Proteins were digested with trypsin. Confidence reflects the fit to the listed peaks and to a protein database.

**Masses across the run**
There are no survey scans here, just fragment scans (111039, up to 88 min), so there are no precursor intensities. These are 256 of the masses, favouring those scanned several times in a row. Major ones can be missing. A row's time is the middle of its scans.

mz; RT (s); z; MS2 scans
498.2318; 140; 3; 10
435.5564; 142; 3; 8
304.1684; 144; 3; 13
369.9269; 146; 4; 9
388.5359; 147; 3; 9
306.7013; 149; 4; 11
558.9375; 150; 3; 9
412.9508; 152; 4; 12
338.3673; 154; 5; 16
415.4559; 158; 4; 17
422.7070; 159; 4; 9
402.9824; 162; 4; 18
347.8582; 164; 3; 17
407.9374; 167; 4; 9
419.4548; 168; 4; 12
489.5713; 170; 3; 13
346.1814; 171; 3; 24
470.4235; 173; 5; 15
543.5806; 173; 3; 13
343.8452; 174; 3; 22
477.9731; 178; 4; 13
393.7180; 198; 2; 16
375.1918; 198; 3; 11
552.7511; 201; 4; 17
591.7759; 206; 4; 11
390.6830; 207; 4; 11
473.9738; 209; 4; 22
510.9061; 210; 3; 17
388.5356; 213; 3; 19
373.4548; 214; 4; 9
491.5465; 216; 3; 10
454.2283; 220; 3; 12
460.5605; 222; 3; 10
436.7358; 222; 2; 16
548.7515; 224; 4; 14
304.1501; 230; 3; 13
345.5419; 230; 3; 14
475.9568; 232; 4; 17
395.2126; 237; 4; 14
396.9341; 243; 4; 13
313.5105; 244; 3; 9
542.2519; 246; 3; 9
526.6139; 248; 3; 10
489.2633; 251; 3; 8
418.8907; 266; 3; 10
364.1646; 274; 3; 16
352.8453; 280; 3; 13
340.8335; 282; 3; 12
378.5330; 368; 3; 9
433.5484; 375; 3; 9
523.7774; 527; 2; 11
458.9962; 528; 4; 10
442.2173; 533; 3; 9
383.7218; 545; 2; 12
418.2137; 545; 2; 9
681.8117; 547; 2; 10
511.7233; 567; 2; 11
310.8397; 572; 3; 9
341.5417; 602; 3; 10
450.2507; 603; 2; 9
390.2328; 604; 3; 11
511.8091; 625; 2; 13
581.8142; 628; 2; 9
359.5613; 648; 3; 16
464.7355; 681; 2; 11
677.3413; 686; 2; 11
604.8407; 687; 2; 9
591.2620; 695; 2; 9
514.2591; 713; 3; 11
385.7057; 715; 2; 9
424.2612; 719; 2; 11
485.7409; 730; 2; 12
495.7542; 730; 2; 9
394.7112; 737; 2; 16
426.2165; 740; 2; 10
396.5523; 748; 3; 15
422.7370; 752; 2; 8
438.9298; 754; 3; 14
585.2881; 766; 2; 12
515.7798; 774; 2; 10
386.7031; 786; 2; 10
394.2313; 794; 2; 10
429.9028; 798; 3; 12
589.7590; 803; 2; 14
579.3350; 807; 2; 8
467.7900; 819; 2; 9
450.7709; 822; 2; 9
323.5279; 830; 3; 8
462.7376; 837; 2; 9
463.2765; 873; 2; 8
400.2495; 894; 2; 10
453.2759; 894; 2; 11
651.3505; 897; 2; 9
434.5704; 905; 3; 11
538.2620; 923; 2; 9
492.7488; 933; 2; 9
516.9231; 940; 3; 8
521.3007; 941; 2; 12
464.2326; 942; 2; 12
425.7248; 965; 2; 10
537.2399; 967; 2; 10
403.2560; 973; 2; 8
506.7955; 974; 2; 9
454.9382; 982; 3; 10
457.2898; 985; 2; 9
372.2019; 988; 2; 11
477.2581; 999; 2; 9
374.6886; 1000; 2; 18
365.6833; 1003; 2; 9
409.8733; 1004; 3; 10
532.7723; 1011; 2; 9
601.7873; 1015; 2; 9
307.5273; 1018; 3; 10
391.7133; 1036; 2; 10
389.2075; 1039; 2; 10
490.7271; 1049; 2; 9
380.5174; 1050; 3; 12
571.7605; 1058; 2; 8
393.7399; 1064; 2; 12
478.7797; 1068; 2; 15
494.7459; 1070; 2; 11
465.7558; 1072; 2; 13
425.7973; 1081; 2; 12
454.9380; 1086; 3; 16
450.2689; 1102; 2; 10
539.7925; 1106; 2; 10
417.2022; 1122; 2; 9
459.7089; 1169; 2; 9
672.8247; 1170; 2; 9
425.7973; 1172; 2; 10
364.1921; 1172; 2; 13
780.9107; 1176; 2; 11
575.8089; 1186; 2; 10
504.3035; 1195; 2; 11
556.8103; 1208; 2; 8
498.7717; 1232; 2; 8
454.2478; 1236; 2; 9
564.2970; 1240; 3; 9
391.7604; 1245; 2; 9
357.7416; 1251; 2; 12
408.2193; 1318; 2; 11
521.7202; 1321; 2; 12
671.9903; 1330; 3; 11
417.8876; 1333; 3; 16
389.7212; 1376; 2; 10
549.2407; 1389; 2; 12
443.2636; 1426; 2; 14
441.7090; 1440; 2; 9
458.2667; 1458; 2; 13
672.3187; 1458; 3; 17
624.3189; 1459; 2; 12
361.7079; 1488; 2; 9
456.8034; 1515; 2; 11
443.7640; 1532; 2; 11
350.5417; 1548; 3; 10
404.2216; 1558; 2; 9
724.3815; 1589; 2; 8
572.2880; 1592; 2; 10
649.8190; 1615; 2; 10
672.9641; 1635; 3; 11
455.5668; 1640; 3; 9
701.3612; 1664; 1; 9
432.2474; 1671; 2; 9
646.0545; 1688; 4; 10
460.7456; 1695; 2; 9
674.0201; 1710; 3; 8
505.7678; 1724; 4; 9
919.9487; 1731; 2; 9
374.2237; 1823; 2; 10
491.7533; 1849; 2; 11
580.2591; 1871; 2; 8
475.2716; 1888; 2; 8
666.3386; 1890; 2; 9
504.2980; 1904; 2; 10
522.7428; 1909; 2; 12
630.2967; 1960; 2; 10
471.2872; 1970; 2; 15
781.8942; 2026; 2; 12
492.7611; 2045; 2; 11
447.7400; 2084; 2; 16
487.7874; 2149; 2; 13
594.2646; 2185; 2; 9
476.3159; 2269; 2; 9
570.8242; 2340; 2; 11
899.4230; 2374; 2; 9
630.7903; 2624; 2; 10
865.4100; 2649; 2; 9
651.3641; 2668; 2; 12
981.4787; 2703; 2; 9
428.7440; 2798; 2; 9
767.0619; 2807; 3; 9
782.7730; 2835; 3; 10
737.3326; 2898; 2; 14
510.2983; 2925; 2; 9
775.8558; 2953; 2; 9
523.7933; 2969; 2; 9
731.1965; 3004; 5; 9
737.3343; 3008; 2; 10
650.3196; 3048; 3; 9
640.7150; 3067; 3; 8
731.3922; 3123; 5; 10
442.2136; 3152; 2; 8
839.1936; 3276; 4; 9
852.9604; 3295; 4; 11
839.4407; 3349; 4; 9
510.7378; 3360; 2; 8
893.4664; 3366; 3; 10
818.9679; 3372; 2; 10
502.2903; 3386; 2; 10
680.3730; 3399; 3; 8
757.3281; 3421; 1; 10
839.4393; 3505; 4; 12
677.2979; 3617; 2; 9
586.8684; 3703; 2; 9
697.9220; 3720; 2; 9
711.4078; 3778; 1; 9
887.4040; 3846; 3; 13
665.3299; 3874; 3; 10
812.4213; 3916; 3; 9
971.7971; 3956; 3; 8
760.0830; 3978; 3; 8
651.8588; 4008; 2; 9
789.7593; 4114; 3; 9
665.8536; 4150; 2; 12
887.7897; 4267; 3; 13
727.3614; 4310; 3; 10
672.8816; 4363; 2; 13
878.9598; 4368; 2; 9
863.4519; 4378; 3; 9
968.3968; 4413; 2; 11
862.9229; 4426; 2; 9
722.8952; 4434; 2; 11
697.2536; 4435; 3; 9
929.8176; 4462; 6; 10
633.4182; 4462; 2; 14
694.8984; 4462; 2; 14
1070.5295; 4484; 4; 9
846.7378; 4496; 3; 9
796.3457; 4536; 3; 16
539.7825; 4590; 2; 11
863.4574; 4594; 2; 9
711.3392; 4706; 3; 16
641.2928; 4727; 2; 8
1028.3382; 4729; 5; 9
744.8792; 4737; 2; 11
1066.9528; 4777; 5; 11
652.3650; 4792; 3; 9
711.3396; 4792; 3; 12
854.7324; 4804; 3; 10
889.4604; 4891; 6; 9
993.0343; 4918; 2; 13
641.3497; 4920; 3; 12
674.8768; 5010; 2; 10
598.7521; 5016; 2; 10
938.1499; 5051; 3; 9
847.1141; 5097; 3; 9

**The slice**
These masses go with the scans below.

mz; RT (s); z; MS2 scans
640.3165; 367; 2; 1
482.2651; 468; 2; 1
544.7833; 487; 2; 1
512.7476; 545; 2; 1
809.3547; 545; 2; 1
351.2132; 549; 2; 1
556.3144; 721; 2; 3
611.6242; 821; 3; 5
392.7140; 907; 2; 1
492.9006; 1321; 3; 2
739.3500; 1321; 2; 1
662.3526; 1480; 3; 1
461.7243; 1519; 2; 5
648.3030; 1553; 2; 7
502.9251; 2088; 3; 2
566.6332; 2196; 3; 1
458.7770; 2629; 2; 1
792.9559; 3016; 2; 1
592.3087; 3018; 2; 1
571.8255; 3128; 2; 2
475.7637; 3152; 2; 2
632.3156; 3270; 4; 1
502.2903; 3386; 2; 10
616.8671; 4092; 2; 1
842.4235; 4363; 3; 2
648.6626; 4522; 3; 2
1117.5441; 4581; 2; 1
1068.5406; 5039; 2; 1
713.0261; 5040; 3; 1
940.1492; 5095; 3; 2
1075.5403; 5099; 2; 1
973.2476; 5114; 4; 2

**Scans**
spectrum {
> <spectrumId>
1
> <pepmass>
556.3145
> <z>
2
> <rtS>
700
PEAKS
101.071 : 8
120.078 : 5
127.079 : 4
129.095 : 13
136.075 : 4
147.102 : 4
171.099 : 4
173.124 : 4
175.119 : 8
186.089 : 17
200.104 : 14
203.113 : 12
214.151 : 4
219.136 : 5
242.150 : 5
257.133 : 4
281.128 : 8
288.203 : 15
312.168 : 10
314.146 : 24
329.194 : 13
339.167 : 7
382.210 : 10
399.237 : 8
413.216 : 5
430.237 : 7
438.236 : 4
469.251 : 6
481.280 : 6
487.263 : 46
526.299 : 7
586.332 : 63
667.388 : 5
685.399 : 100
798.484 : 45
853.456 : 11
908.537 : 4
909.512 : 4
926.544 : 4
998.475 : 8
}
Top hit: GGAQIVVGTPGR
Confidence: 99%
Other candidates: none close
Fragment assignments:
- 101.071: Imm-Q
- 175.119: y1
- 186.089: b3
- 200.104: internal AQ
- 242.150: internal QI
- 312.168: y3-NH3
- 314.146: b4
- 329.194: y3
- 413.216: y4-NH3
- 430.237: y4
- 469.251: y5-H2O
- 487.263: y5
- 526.299: b6
- 586.332: y6
- 667.388: y7-H2O
- 685.399: y7
- 798.484: y8
- 908.537: y9-H2O
- 909.512: y9-NH3
- 926.544: y9

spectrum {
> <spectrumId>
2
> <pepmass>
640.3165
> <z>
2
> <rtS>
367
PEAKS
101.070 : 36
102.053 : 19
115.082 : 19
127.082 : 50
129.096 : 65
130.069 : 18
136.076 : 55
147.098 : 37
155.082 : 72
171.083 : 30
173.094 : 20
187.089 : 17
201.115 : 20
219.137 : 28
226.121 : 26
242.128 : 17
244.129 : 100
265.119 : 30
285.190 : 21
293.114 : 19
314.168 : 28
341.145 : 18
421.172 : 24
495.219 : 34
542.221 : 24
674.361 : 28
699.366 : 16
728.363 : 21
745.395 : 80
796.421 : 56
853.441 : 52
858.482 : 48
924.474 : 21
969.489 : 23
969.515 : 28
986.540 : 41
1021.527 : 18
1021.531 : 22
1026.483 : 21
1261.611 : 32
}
Top hit: GPVGPSGPPGKDGAS
Confidence: 60%
Other candidates: none close
Fragment assignments:
- 155.082: b2
- 728.363: y8
- 1026.483: y12

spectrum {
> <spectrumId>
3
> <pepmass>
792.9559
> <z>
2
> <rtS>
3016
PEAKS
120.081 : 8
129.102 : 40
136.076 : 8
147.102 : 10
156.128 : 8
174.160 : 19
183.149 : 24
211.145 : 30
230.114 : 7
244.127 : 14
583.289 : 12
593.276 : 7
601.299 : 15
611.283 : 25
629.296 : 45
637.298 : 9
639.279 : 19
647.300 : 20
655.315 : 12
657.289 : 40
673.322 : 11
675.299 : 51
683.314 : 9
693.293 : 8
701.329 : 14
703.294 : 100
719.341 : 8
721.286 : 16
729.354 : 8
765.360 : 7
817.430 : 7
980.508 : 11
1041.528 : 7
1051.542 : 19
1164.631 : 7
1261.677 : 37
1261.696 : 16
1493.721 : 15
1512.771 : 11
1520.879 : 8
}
Top hit: LPLPIAYNEQVLSK
Confidence: 90%
Other candidates: none close
Fragment assignments:
- 129.102: y1-H2O
- 136.076: Imm-Y
- 183.149: a2
- 211.145: b2
- 817.430: y7
- 980.508: y8
- 1051.542: y9
- 1164.631: y10
- 1261.677: y11

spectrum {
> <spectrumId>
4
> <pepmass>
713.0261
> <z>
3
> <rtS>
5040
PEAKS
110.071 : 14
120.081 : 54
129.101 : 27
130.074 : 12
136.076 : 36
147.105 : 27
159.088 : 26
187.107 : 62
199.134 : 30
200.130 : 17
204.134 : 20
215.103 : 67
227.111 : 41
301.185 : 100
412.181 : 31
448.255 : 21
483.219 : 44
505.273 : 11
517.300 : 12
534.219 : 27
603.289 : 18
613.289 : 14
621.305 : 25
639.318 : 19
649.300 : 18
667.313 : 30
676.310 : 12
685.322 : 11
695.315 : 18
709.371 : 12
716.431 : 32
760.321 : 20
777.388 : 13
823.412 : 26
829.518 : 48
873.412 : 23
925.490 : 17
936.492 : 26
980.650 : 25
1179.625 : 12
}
Top hit: DVIPEPASYDILNNFFPGK as its M+1 isotope
Confidence: 90%
Other candidates: none close
Fragment assignments:
- 120.081: Imm-F
- 129.101: y1-H2O
- 136.076: Imm-Y
- 187.107: a2
- 204.134: y2
- 215.103: b2
- 301.185: y3
- 448.255: y4
- 534.219: internal PASYD
- 709.371: y6
- 823.412: y7
- 936.492: y8

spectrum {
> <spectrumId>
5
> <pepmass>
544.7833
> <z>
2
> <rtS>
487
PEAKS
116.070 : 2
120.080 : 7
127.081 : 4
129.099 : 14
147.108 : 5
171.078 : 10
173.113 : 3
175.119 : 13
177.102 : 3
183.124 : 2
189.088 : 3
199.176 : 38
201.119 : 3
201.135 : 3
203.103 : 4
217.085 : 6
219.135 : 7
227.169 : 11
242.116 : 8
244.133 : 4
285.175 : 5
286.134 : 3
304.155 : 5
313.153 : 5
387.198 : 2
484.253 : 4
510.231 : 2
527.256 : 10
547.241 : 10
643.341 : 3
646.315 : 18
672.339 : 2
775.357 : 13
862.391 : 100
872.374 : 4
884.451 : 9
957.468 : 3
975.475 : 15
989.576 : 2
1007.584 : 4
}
Top hit: LLSEVNEER
Confidence: 99%
Other candidates: none close
Fragment assignments:
- 175.119: y1
- 547.241: y4
- 646.315: y5
- 775.357: y6
- 862.391: y7
- 957.468: y8-H2O
- 975.475: y8

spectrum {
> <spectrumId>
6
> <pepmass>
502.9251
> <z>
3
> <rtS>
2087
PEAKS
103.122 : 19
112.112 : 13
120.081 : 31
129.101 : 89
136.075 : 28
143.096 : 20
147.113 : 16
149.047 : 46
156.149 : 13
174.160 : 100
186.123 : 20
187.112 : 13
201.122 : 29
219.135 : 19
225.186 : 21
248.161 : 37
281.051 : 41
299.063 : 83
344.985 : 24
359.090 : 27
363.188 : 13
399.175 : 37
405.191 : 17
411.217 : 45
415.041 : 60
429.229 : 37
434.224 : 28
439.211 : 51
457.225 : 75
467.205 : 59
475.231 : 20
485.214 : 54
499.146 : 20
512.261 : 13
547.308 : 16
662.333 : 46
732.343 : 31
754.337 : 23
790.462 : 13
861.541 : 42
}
Top hit: FNHIYGIDLADTK
Confidence: 99%
Other candidates: none close
Fragment assignments:
- 120.081: Imm-F
- 129.101: y1-H2O
- 136.075: Imm-Y
- 147.113: y1
- 248.161: y2
- 363.188: y3
- 399.175: b3
- 434.224: y4
- 512.261: b4
- 547.308: y5
- 662.333: y6
- 732.343: b6

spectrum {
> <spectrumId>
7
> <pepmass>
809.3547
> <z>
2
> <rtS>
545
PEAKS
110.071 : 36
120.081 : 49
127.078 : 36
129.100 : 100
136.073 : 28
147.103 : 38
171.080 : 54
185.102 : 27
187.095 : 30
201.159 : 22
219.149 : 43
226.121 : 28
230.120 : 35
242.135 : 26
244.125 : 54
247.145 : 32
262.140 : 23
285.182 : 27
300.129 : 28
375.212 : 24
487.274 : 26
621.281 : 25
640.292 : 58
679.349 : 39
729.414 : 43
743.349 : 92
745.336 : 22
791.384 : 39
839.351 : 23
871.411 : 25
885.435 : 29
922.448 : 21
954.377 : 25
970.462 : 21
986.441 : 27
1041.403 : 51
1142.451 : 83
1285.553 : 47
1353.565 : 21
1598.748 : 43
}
Top hit: VFTQTSDSMDEETK
Confidence: 90%
Other candidates: none close
Fragment assignments:
- 120.081: Imm-F
- 219.149: a2
- 247.145: b2
- 621.281: y5
- 839.351: y7
- 954.377: y8
- 1041.403: y9
- 1142.451: y10
- 1353.565: y12-H2O

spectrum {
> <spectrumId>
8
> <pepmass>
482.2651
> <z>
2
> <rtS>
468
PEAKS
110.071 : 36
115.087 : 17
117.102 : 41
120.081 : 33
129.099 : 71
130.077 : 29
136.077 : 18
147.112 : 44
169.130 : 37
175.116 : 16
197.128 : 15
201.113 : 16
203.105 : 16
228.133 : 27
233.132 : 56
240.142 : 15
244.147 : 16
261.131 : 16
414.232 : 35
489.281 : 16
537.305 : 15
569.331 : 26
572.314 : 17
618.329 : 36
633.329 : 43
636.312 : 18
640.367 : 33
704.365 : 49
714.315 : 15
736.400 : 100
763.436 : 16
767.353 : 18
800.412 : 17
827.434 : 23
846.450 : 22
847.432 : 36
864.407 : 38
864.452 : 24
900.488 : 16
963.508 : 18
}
Top hit: VQAQNYLK
Confidence: 95%
Other candidates: none close
Fragment assignments:
- 136.077: Imm-Y
- 147.112: y1
- 228.133: b2
- 537.305: y4
- 736.400: y6
- 847.432: y7-NH3
- 864.452: y7

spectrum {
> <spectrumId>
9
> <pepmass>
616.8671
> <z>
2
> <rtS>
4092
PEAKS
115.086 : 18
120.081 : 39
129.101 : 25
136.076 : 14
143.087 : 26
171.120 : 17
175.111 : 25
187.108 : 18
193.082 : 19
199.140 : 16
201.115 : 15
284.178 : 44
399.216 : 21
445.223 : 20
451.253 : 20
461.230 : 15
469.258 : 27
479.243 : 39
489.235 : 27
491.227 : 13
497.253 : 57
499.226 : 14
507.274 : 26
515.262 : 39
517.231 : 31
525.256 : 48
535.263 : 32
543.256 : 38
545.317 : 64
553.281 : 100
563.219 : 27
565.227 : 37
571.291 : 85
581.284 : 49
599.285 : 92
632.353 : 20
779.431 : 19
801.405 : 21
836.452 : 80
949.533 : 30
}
Top hit: LGLLGFAETLAK
Confidence: 90%
Other candidates: none close
Fragment assignments:
- 120.081: Imm-F
- 129.101: y1-H2O
- 632.353: y6
- 779.431: y7
- 836.452: y8
- 949.533: y9

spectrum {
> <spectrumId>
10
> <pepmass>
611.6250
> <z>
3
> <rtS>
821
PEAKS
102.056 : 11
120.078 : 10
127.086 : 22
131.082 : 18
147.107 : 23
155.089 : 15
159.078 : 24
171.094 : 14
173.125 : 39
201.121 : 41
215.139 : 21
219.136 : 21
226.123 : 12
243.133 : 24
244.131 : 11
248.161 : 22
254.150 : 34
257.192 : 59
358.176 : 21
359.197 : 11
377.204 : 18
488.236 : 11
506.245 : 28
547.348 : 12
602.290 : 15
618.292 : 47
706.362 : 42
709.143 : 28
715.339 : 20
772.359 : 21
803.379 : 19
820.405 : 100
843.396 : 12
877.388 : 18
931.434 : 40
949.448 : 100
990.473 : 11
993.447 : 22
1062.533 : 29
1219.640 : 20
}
Top hit: no confident match

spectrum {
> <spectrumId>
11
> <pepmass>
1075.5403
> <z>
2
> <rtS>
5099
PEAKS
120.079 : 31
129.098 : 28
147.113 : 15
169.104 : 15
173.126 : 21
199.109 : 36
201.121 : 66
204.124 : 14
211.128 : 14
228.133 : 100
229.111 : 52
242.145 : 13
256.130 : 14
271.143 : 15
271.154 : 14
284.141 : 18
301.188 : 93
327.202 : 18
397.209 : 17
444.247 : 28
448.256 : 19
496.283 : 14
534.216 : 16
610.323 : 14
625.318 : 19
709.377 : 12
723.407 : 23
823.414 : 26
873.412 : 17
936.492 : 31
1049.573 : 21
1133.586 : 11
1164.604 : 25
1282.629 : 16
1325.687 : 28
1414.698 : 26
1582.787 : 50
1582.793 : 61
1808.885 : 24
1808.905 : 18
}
Top hit: no peptide assigned

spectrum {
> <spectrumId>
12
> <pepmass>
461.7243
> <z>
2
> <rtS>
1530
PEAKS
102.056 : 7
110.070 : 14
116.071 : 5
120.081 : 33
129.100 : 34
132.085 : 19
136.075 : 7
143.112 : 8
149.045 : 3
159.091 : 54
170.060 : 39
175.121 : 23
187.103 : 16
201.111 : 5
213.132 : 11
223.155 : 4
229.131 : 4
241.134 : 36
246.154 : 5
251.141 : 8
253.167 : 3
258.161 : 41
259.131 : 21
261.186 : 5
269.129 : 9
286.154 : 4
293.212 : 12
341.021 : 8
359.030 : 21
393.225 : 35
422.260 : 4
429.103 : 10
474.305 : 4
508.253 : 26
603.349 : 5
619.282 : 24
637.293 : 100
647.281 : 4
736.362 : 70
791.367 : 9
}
Top hit: WVEDFAR
Confidence: 99%
Other candidates: none close
Fragment assignments:
- 102.056: Imm-E
- 120.081: Imm-F
- 159.091: Imm-W
- 175.121: y1
- 229.131: y2-NH3
- 246.154: y2
- 258.161: a2
- 286.154: b2
- 393.225: y3
- 508.253: y4
- 619.282: y5-H2O
- 637.293: y5
- 736.362: y6

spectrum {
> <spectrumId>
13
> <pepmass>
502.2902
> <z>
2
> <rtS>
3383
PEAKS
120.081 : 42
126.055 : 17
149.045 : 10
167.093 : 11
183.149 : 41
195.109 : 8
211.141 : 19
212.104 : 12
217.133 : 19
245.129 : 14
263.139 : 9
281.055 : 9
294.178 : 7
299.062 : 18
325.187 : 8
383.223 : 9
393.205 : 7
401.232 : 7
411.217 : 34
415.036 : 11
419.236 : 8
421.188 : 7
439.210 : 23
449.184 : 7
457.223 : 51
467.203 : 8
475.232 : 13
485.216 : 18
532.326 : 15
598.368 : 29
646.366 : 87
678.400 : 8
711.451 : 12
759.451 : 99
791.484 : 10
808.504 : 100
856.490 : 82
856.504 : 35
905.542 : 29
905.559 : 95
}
Top hit: FPLNIRPF
Confidence: 99%
Other candidates: none close
Fragment assignments:
- 120.081: Imm-F
- 217.133: a2
- 245.129: b2
- 263.139: y2
- 325.187: internal PLN
- 401.232: y3-H2O
- 419.236: y3
- 532.326: y4
- 646.366: y5
- 759.451: y6
- 856.504: y7

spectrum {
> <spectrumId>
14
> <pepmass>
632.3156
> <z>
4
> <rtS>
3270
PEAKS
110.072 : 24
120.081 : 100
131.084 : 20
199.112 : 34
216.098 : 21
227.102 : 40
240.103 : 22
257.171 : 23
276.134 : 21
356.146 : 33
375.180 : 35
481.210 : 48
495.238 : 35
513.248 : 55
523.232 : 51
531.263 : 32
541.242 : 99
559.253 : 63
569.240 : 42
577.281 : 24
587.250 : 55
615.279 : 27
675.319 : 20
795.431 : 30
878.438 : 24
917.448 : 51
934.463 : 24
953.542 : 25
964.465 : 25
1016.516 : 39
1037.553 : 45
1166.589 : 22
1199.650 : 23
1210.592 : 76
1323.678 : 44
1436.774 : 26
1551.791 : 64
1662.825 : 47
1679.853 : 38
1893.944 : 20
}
Top hit: SAFQQADVQDIIGHVELSEHFR
Confidence: 90%
Other candidates: none close
Fragment assignments:
- 110.072: Imm-H
- 120.081: Imm-F
- 675.319: y5
- 917.448: y7
- 1016.516: y8
- 1210.592: y10
- 1323.678: y11
- 1436.774: y12
- 1551.791: y13
- 1662.825: y14-NH3
- 1679.853: y14
- 1893.944: y16

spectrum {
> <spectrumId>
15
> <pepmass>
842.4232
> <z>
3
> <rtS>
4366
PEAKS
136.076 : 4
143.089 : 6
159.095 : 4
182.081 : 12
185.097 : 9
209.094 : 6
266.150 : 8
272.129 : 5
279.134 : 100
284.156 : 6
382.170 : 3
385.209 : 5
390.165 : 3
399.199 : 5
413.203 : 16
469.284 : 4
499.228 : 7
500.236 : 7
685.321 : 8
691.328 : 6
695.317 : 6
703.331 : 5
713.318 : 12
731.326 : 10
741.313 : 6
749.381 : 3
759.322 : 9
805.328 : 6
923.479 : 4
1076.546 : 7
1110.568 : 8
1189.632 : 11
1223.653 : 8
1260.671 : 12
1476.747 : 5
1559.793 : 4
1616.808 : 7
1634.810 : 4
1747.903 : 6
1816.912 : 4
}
Top hit: AAANALEAINHIASETGLSPSVEPY
Confidence: 90%
Other candidates: none close
Fragment assignments:
- 136.076: Imm-Y
- 182.081: y1
- 279.134: y2
- 382.170: b5-NH3
- 385.209: internal ALEA
- 390.165: y3-H2O
- 399.199: b5
- 413.203: internal PSVE
- 691.328: y6
- 1076.546: b11
- 1189.632: b12
- 1260.671: b13
- 1476.747: b15
- 1559.793: b16-H2O
- 1616.808: b17-H2O
- 1634.810: b17
- 1747.903: b18
- 1816.912: b19-H2O

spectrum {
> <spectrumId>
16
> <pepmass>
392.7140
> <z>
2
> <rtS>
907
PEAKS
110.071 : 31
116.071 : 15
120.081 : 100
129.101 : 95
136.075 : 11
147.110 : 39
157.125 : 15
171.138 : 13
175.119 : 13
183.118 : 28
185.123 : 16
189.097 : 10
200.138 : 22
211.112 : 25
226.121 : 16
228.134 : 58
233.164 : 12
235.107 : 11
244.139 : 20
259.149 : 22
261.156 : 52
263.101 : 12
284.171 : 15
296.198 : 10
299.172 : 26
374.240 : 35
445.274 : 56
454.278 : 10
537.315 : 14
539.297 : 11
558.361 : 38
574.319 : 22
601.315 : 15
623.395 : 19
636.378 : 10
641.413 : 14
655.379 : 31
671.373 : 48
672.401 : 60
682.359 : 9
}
Top hit: [-17.0265]-QVEALNK
Confidence: 99%
Other candidates: none close
Fragment assignments:
- 129.101: y1-H2O
- 147.110: y1
- 211.112: b2
- 261.156: y2
- 299.172: internal ALN
- 374.240: y3
- 445.274: y4
- 574.319: y5
- 655.379: y6-H2O

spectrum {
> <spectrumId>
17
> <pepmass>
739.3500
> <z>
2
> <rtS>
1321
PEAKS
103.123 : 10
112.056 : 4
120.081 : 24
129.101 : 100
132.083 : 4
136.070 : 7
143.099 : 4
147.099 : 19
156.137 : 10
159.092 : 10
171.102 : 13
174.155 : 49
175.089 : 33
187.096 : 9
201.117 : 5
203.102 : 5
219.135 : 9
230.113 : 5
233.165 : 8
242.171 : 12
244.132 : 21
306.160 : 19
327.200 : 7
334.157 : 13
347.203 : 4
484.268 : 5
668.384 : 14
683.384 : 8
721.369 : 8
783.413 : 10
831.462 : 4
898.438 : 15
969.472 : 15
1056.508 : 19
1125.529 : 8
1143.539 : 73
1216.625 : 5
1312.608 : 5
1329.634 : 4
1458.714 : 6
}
Top hit: FWSSADDALHTAR as its M+1 isotope
Confidence: 99%
Other candidates: none close
Fragment assignments:
- 120.081: Imm-F
- 159.092: Imm-W
- 306.160: a2
- 334.157: b2
- 347.203: y3
- 484.268: y4
- 668.384: y6
- 783.413: y7
- 898.438: y8
- 969.472: y9
- 1056.508: y10
- 1125.529: y11-H2O
- 1143.539: y11
- 1312.608: y12-NH3
- 1329.634: y12

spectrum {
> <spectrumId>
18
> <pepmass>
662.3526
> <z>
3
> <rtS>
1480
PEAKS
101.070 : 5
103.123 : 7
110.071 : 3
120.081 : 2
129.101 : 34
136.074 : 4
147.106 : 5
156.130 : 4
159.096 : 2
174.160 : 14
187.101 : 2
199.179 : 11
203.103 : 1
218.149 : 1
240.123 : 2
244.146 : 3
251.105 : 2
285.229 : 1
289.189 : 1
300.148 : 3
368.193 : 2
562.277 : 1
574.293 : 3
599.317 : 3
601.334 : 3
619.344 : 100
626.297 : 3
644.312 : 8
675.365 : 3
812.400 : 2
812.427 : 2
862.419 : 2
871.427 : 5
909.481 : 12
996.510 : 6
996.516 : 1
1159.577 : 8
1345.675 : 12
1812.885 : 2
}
Top hit: LIQN[+0.9840]GISVYSPHTAVDAAK
Confidence: 55%
Other candidates: LIQNGISVYSPHTAVDAAK as its M+1 isotope (35%)
Fragment assignments (best match):
- 101.070: Imm-Q
- 110.071: Imm-H
- 129.101: y1-H2O
- 136.074: Imm-Y
- 199.179: a2
- 218.149: y2
- 289.189: y3
- 675.365: y7
- 812.427: y8
- 871.427: y17-NH3++
- 909.481: y9
- 996.510: y10
- 1159.577: y11
- 1345.675: y13

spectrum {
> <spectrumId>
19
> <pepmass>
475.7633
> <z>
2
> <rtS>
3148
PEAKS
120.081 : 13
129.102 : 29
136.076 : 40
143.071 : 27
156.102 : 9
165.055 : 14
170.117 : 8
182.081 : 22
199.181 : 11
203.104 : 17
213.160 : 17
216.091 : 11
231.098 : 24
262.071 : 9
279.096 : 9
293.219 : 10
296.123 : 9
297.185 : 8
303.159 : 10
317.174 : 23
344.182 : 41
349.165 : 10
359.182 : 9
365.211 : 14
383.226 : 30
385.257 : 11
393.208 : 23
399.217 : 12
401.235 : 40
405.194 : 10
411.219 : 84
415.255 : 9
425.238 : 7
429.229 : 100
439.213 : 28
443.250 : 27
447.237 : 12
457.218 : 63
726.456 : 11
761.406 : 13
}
Top hit: TELVLVNY
Confidence: 98%
Other candidates: none close
Fragment assignments:
- 136.076: Imm-Y
- 182.081: y1
- 203.104: a2
- 231.098: b2
- 279.096: y2-NH3
- 296.123: y2
- 344.182: b3
- 415.255: a4
- 425.238: b4-H2O
- 443.250: b4

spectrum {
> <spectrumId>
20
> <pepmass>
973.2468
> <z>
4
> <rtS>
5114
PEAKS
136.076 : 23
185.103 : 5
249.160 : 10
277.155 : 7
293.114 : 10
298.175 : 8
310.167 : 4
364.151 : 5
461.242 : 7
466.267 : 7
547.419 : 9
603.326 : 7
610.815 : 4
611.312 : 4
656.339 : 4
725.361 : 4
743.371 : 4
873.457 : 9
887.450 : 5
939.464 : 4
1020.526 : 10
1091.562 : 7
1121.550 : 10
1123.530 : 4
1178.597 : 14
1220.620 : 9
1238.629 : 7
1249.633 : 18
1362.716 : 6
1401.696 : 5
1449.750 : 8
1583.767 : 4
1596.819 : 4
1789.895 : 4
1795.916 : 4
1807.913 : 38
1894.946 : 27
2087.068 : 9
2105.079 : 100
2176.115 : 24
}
Top hit: LYTTPETVFSVYEALAPISPNFSIASAFGNVHGVYK
Confidence: 90%
Other candidates: none close
Fragment assignments:
- 136.076: Imm-Y
- 249.160: a2
- 277.155: b2
- 293.114: internal YE
- 298.175: internal PIS
- 364.151: internal YEA
- 461.242: b4-H2O
- 466.267: y4
- 603.326: y5
- 656.339: internal PISPNF
- 873.457: y8
- 887.450: b8-H2O
- 939.464: y18-NH3++
- 1020.526: y9
- 1091.562: y10
- 1121.550: b10-H2O
- 1178.597: y11
- 1220.620: b11-H2O
- 1238.629: b11
- 1249.633: y12
- 1362.716: y13
- 1401.696: b12
- 1449.750: y14
- 1583.767: b14-H2O
- 1596.819: y15
- 1789.895: y17-H2O
- 1807.913: y17
- 1894.946: y18
- 2087.068: y20-H2O
- 2105.079: y20
- 2176.115: y21

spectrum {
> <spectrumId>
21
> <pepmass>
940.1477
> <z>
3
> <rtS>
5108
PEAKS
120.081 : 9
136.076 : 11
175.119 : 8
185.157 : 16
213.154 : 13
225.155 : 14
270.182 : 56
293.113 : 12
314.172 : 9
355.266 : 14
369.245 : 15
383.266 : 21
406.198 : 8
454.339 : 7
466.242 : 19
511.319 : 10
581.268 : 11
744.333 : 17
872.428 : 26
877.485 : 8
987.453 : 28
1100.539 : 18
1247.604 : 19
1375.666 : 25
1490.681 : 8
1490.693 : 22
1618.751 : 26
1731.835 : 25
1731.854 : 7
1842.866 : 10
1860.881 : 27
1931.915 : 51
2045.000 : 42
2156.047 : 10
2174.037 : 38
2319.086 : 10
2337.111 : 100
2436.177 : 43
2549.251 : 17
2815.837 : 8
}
Top hit: LGVLVYELAELQDQFIDKYDQYR
Confidence: 99%
Other candidates: none close
Fragment assignments:
- 120.081: Imm-F
- 136.076: Imm-Y
- 175.119: y1
- 270.182: b3
- 293.113: internal YE
- 314.172: internal ELA
- 383.266: b4
- 406.198: internal YEL
- 466.242: y3
- 581.268: y4
- 744.333: y5
- 872.428: y6
- 987.453: y7
- 1100.539: y8
- 1247.604: y9
- 1375.666: y10
- 1490.693: y11
- 1618.751: y12
- 1731.835: y13
- 1842.866: y14-H2O
- 1860.881: y14
- 1931.915: y15
- 2045.000: y16
- 2156.047: y17-H2O
- 2174.037: y17
- 2319.086: y18-H2O
- 2337.111: y18
- 2436.177: y19
- 2549.251: y20

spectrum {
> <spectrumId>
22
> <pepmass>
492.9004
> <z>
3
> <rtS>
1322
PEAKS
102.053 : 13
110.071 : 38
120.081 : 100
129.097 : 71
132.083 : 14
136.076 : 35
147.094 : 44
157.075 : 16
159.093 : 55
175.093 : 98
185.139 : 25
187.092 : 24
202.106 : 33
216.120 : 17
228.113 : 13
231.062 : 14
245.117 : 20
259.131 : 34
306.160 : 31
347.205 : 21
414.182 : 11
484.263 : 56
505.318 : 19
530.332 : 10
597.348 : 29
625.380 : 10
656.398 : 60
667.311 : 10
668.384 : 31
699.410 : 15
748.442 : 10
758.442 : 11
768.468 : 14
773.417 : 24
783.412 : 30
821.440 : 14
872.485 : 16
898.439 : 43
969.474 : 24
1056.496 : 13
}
Top hit: FWSSADDALHTAR
Confidence: 99%
Other candidates: none close
Fragment assignments:
- 110.071: Imm-H
- 120.081: Imm-F
- 159.093: Imm-W
- 231.062: internal DD
- 306.160: a2
- 347.205: y3
- 484.263: y4
- 597.348: y5
- 668.384: y6
- 783.412: y7
- 898.439: y8
- 969.474: y9

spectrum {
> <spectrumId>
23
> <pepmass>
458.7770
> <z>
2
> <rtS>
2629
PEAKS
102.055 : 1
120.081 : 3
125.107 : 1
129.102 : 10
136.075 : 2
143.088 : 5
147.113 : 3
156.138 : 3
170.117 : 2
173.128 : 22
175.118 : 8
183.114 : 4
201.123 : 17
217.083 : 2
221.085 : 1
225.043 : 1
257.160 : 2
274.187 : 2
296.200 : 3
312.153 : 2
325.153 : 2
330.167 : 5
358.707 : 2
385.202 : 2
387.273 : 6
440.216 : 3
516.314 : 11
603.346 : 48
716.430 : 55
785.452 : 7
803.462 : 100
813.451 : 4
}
Top hit: ISLSELVR
Confidence: 99%
Other candidates: none close
Fragment assignments:
- 102.055: Imm-E
- 173.128: a2
- 175.118: y1
- 183.114: b2-H2O
- 201.123: b2
- 217.083: internal SE
- 257.160: y2-NH3
- 274.187: y2
- 296.200: b3-H2O
- 312.153: internal LSE-H2O
- 330.167: internal LSE
- 387.273: y3
- 516.314: y4
- 603.346: y5
- 716.430: y6
- 785.452: y7-H2O
- 803.462: y7

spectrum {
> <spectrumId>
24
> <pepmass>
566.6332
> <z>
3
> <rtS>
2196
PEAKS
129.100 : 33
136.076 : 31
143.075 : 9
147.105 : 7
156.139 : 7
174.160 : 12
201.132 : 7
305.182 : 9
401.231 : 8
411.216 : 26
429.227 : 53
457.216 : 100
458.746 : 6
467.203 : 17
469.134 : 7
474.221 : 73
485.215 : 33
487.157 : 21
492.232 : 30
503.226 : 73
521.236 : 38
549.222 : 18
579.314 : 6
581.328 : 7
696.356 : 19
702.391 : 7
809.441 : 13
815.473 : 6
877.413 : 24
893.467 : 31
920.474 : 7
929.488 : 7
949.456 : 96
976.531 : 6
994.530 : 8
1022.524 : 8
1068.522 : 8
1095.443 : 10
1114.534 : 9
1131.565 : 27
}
Top hit: EKPELYQIDYLGTK as its M+1 isotope
Confidence: 90%
Other candidates: none close
Fragment assignments:
- 136.076: Imm-Y
- 305.182: y3
- 579.314: b5-H2O
- 581.328: y5
- 696.356: y6
- 809.441: y7
- 920.474: y8-NH3

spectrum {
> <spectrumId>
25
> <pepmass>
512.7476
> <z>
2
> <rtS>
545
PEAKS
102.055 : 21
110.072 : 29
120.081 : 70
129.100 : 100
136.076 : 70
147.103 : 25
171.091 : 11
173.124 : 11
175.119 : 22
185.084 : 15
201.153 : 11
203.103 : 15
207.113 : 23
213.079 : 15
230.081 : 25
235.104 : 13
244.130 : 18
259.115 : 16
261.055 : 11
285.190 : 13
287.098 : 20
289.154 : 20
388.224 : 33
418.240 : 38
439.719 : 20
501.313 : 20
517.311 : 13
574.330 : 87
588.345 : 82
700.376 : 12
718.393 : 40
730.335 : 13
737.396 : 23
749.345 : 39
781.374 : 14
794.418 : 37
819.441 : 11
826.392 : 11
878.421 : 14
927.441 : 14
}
Top hit: DNGYGVSVGR as its M+1 isotope
Confidence: 99%
Other candidates: none close
Fragment assignments:
- 136.076: Imm-Y
- 175.119: y1
- 230.081: b2
- 244.130: internal GVS
- 287.098: b3
- 418.240: y4
- 517.311: y5
- 574.330: y6
- 737.396: y7
- 794.418: y8

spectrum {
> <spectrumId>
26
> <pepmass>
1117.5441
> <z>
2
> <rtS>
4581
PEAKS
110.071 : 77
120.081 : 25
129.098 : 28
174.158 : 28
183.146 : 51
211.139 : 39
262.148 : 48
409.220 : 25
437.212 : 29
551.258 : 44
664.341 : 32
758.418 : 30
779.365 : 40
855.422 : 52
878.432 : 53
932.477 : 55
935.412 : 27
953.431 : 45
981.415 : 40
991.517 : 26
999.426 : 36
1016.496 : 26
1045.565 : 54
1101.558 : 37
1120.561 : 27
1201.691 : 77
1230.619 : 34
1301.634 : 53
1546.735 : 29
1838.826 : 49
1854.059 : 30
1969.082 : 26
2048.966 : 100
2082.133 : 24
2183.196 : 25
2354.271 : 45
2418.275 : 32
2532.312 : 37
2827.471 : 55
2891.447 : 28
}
Top hit: LAPIYENMAEFVHEAEELK as its M+1 isotope
Confidence: 90%
Other candidates: none close
Fragment assignments:
- 110.071: Imm-H
- 120.081: Imm-F
- 437.212: internal VHEA
- 855.422: y7
- 1101.558: y9
- 1301.634: y11
- 1546.735: y13
- 1838.826: y15
- 2048.966: y17

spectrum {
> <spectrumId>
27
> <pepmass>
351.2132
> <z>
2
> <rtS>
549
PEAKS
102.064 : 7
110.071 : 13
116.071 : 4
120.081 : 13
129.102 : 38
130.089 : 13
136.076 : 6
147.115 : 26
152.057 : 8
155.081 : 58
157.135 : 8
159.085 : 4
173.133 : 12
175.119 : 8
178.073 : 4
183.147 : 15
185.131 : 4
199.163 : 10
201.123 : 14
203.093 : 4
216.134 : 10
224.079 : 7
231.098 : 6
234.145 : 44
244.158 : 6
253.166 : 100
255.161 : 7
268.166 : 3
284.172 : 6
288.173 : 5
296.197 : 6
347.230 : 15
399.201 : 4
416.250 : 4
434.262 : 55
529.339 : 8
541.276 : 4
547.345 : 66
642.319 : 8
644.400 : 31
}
Top hit: GPLSLSK
Confidence: 99%
Other candidates: none close
Fragment assignments:
- 129.102: y1-H2O
- 130.089: y1-NH3
- 147.115: y1
- 155.081: b2
- 201.123: internal LS
- 216.134: y2-H2O
- 234.145: y2
- 268.166: b3
- 347.230: y3
- 416.250: y4-H2O
- 434.262: y4
- 529.339: y5-H2O
- 547.345: y5
- 644.400: y6

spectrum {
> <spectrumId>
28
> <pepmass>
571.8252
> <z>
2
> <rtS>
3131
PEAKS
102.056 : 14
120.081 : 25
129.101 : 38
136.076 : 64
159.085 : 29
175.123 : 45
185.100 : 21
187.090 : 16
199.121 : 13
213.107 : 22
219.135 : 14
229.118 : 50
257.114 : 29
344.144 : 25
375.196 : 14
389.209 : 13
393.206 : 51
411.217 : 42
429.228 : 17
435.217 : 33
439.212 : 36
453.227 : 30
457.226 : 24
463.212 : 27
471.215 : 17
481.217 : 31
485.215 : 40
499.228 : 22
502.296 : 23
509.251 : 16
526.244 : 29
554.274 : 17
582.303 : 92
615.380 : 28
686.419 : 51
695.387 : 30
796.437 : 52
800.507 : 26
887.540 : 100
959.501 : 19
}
Top hit: [+26.0157]-TESLALVIDR
Confidence: 90%
Other candidates: none close
Fragment assignments:
- 229.118: a2
- 257.114: b2
- 344.144: b3
- 439.212: b4-H2O
- 457.226: b4
- 502.296: y4
- 615.380: y5
- 686.419: y6

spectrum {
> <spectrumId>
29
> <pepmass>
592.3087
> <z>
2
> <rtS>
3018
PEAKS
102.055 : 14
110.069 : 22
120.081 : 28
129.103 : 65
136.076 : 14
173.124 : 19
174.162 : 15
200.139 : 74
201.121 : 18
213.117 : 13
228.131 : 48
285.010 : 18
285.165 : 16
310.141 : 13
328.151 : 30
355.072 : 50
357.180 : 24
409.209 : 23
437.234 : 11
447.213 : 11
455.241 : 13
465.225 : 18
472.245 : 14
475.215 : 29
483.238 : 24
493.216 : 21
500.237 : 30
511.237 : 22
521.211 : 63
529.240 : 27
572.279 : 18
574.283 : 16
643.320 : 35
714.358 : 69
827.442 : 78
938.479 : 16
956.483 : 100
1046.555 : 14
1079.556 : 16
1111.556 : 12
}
Top hit: NLELAAYFSR
Confidence: 99%
Other candidates: none close
Fragment assignments:
- 102.055: Imm-E
- 120.081: Imm-F
- 136.076: Imm-Y
- 200.139: a2
- 228.131: b2
- 357.180: b3
- 572.279: y4
- 643.320: y5
- 714.358: y6
- 827.442: y7
- 938.479: y8-H2O
- 956.483: y8

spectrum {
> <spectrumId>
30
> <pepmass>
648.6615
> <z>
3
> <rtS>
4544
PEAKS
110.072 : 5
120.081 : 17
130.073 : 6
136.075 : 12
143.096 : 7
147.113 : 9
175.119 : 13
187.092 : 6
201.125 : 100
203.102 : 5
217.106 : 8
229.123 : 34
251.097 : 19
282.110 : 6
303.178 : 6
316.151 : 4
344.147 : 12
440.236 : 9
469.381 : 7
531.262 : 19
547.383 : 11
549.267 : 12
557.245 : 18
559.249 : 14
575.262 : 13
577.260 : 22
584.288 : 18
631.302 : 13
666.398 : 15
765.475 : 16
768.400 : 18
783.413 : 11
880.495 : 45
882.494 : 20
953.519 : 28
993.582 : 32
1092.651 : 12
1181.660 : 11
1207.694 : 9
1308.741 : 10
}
Top hit: DIDYETDVLDVILHQR
Confidence: 99%
Other candidates: none close
Fragment assignments:
- 110.072: Imm-H
- 136.075: Imm-Y
- 175.119: y1
- 201.125: a2
- 303.178: y2
- 316.151: a3
- 344.147: b3
- 440.236: y3
- 666.398: y5
- 765.475: y6
- 880.495: y7
- 993.582: y8
- 1092.651: y9
- 1207.694: y10
- 1308.741: y11

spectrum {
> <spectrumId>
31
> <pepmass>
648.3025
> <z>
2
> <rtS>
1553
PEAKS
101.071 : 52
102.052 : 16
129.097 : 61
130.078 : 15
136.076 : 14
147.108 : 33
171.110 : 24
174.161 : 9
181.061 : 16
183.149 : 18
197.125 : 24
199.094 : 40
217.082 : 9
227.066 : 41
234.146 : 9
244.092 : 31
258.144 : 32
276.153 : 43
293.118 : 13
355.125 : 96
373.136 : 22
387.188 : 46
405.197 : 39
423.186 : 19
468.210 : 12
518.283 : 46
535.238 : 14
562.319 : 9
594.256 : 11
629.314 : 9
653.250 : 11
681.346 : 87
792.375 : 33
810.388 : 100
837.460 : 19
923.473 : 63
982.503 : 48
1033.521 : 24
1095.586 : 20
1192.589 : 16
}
Top hit: EDQLEYLEEK
Confidence: 99%
Other candidates: none close
Fragment assignments:
- 101.071: Imm-Q
- 136.076: Imm-Y
- 217.082: a2
- 227.066: b2-H2O
- 244.092: internal DQ
- 258.144: y2-H2O
- 276.153: y2
- 355.125: b3-H2O
- 373.136: b3
- 387.188: y3-H2O
- 405.197: y3
- 468.210: b4-H2O
- 518.283: y4
- 535.238: internal EYLE
- 681.346: y5
- 792.375: y6-H2O
- 810.388: y6
- 923.473: y7
- 1033.521: y8-H2O

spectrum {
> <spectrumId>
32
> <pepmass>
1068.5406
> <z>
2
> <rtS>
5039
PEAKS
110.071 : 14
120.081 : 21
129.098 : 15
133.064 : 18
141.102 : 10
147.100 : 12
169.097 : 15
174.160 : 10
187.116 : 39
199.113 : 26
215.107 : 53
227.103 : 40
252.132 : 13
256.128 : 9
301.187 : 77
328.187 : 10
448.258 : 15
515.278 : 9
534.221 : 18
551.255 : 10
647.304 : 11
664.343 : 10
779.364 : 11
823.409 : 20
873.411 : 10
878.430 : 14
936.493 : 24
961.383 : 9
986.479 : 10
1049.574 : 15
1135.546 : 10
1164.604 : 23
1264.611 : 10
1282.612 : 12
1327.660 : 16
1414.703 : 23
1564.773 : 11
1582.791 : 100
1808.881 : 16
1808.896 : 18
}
Top hit: DVIPEPASYDILNNFFPGK
Confidence: 99%
Other candidates: none close
Fragment assignments:
- 120.081: Imm-F
- 141.102: internal PA-CO
- 169.097: internal PA
- 227.103: internal PE
- 256.128: internal PAS
- 301.187: y3
- 328.187: b3
- 448.258: y4
- 534.221: internal PASYD
- 647.304: internal PASYDI
- 664.343: y11++
- 823.409: y7
- 936.493: y8
- 1049.574: y9
- 1164.604: y10
- 1327.660: y11
- 1414.703: y12
- 1564.773: y14-H2O
- 1582.791: y14
- 1808.881: y16

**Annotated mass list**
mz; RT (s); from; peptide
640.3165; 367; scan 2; GPVGPSGPPGKDGAS (uncertain)
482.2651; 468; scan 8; VQAQNYLK
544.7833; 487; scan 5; LLSEVNEER
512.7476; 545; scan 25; DNGYGVSVGR as its M+1 isotope
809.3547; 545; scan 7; VFTQTSDSMDEETK
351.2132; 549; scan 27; GPLSLSK
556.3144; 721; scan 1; GGAQIVVGTPGR
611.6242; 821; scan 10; no label
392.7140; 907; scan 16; [-17.0265]-QVEALNK
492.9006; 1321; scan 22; FWSSADDALHTAR
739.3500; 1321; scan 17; FWSSADDALHTAR as its M+1 isotope
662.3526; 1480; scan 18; LIQN[+0.9840]GISVYSPHTAVDAAK (uncertain)
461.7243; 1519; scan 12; WVEDFAR
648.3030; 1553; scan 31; EDQLEYLEEK
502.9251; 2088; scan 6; FNHIYGIDLADTK
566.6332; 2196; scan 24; EKPELYQIDYLGTK as its M+1 isotope
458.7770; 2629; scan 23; ISLSELVR
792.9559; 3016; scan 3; LPLPIAYNEQVLSK
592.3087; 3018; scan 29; NLELAAYFSR
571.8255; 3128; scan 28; [+26.0157]-TESLALVIDR
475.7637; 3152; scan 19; TELVLVNY
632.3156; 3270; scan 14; SAFQQADVQDIIGHVELSEHFR
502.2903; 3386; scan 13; FPLNIRPF
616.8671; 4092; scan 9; LGLLGFAETLAK
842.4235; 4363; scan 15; AAANALEAINHIASETGLSPSVEPY
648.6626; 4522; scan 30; DIDYETDVLDVILHQR
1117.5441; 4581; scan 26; LAPIYENMAEFVHEAEELK as its M+1 isotope
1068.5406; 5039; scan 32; DVIPEPASYDILNNFFPGK
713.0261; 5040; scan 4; DVIPEPASYDILNNFFPGK as its M+1 isotope
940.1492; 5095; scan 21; LGVLVYELAELQDQFIDKYDQYR
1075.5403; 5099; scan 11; no label
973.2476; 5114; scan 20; LYTTPETVFSVYEALAPISPNFSIASAFGNVHGVYK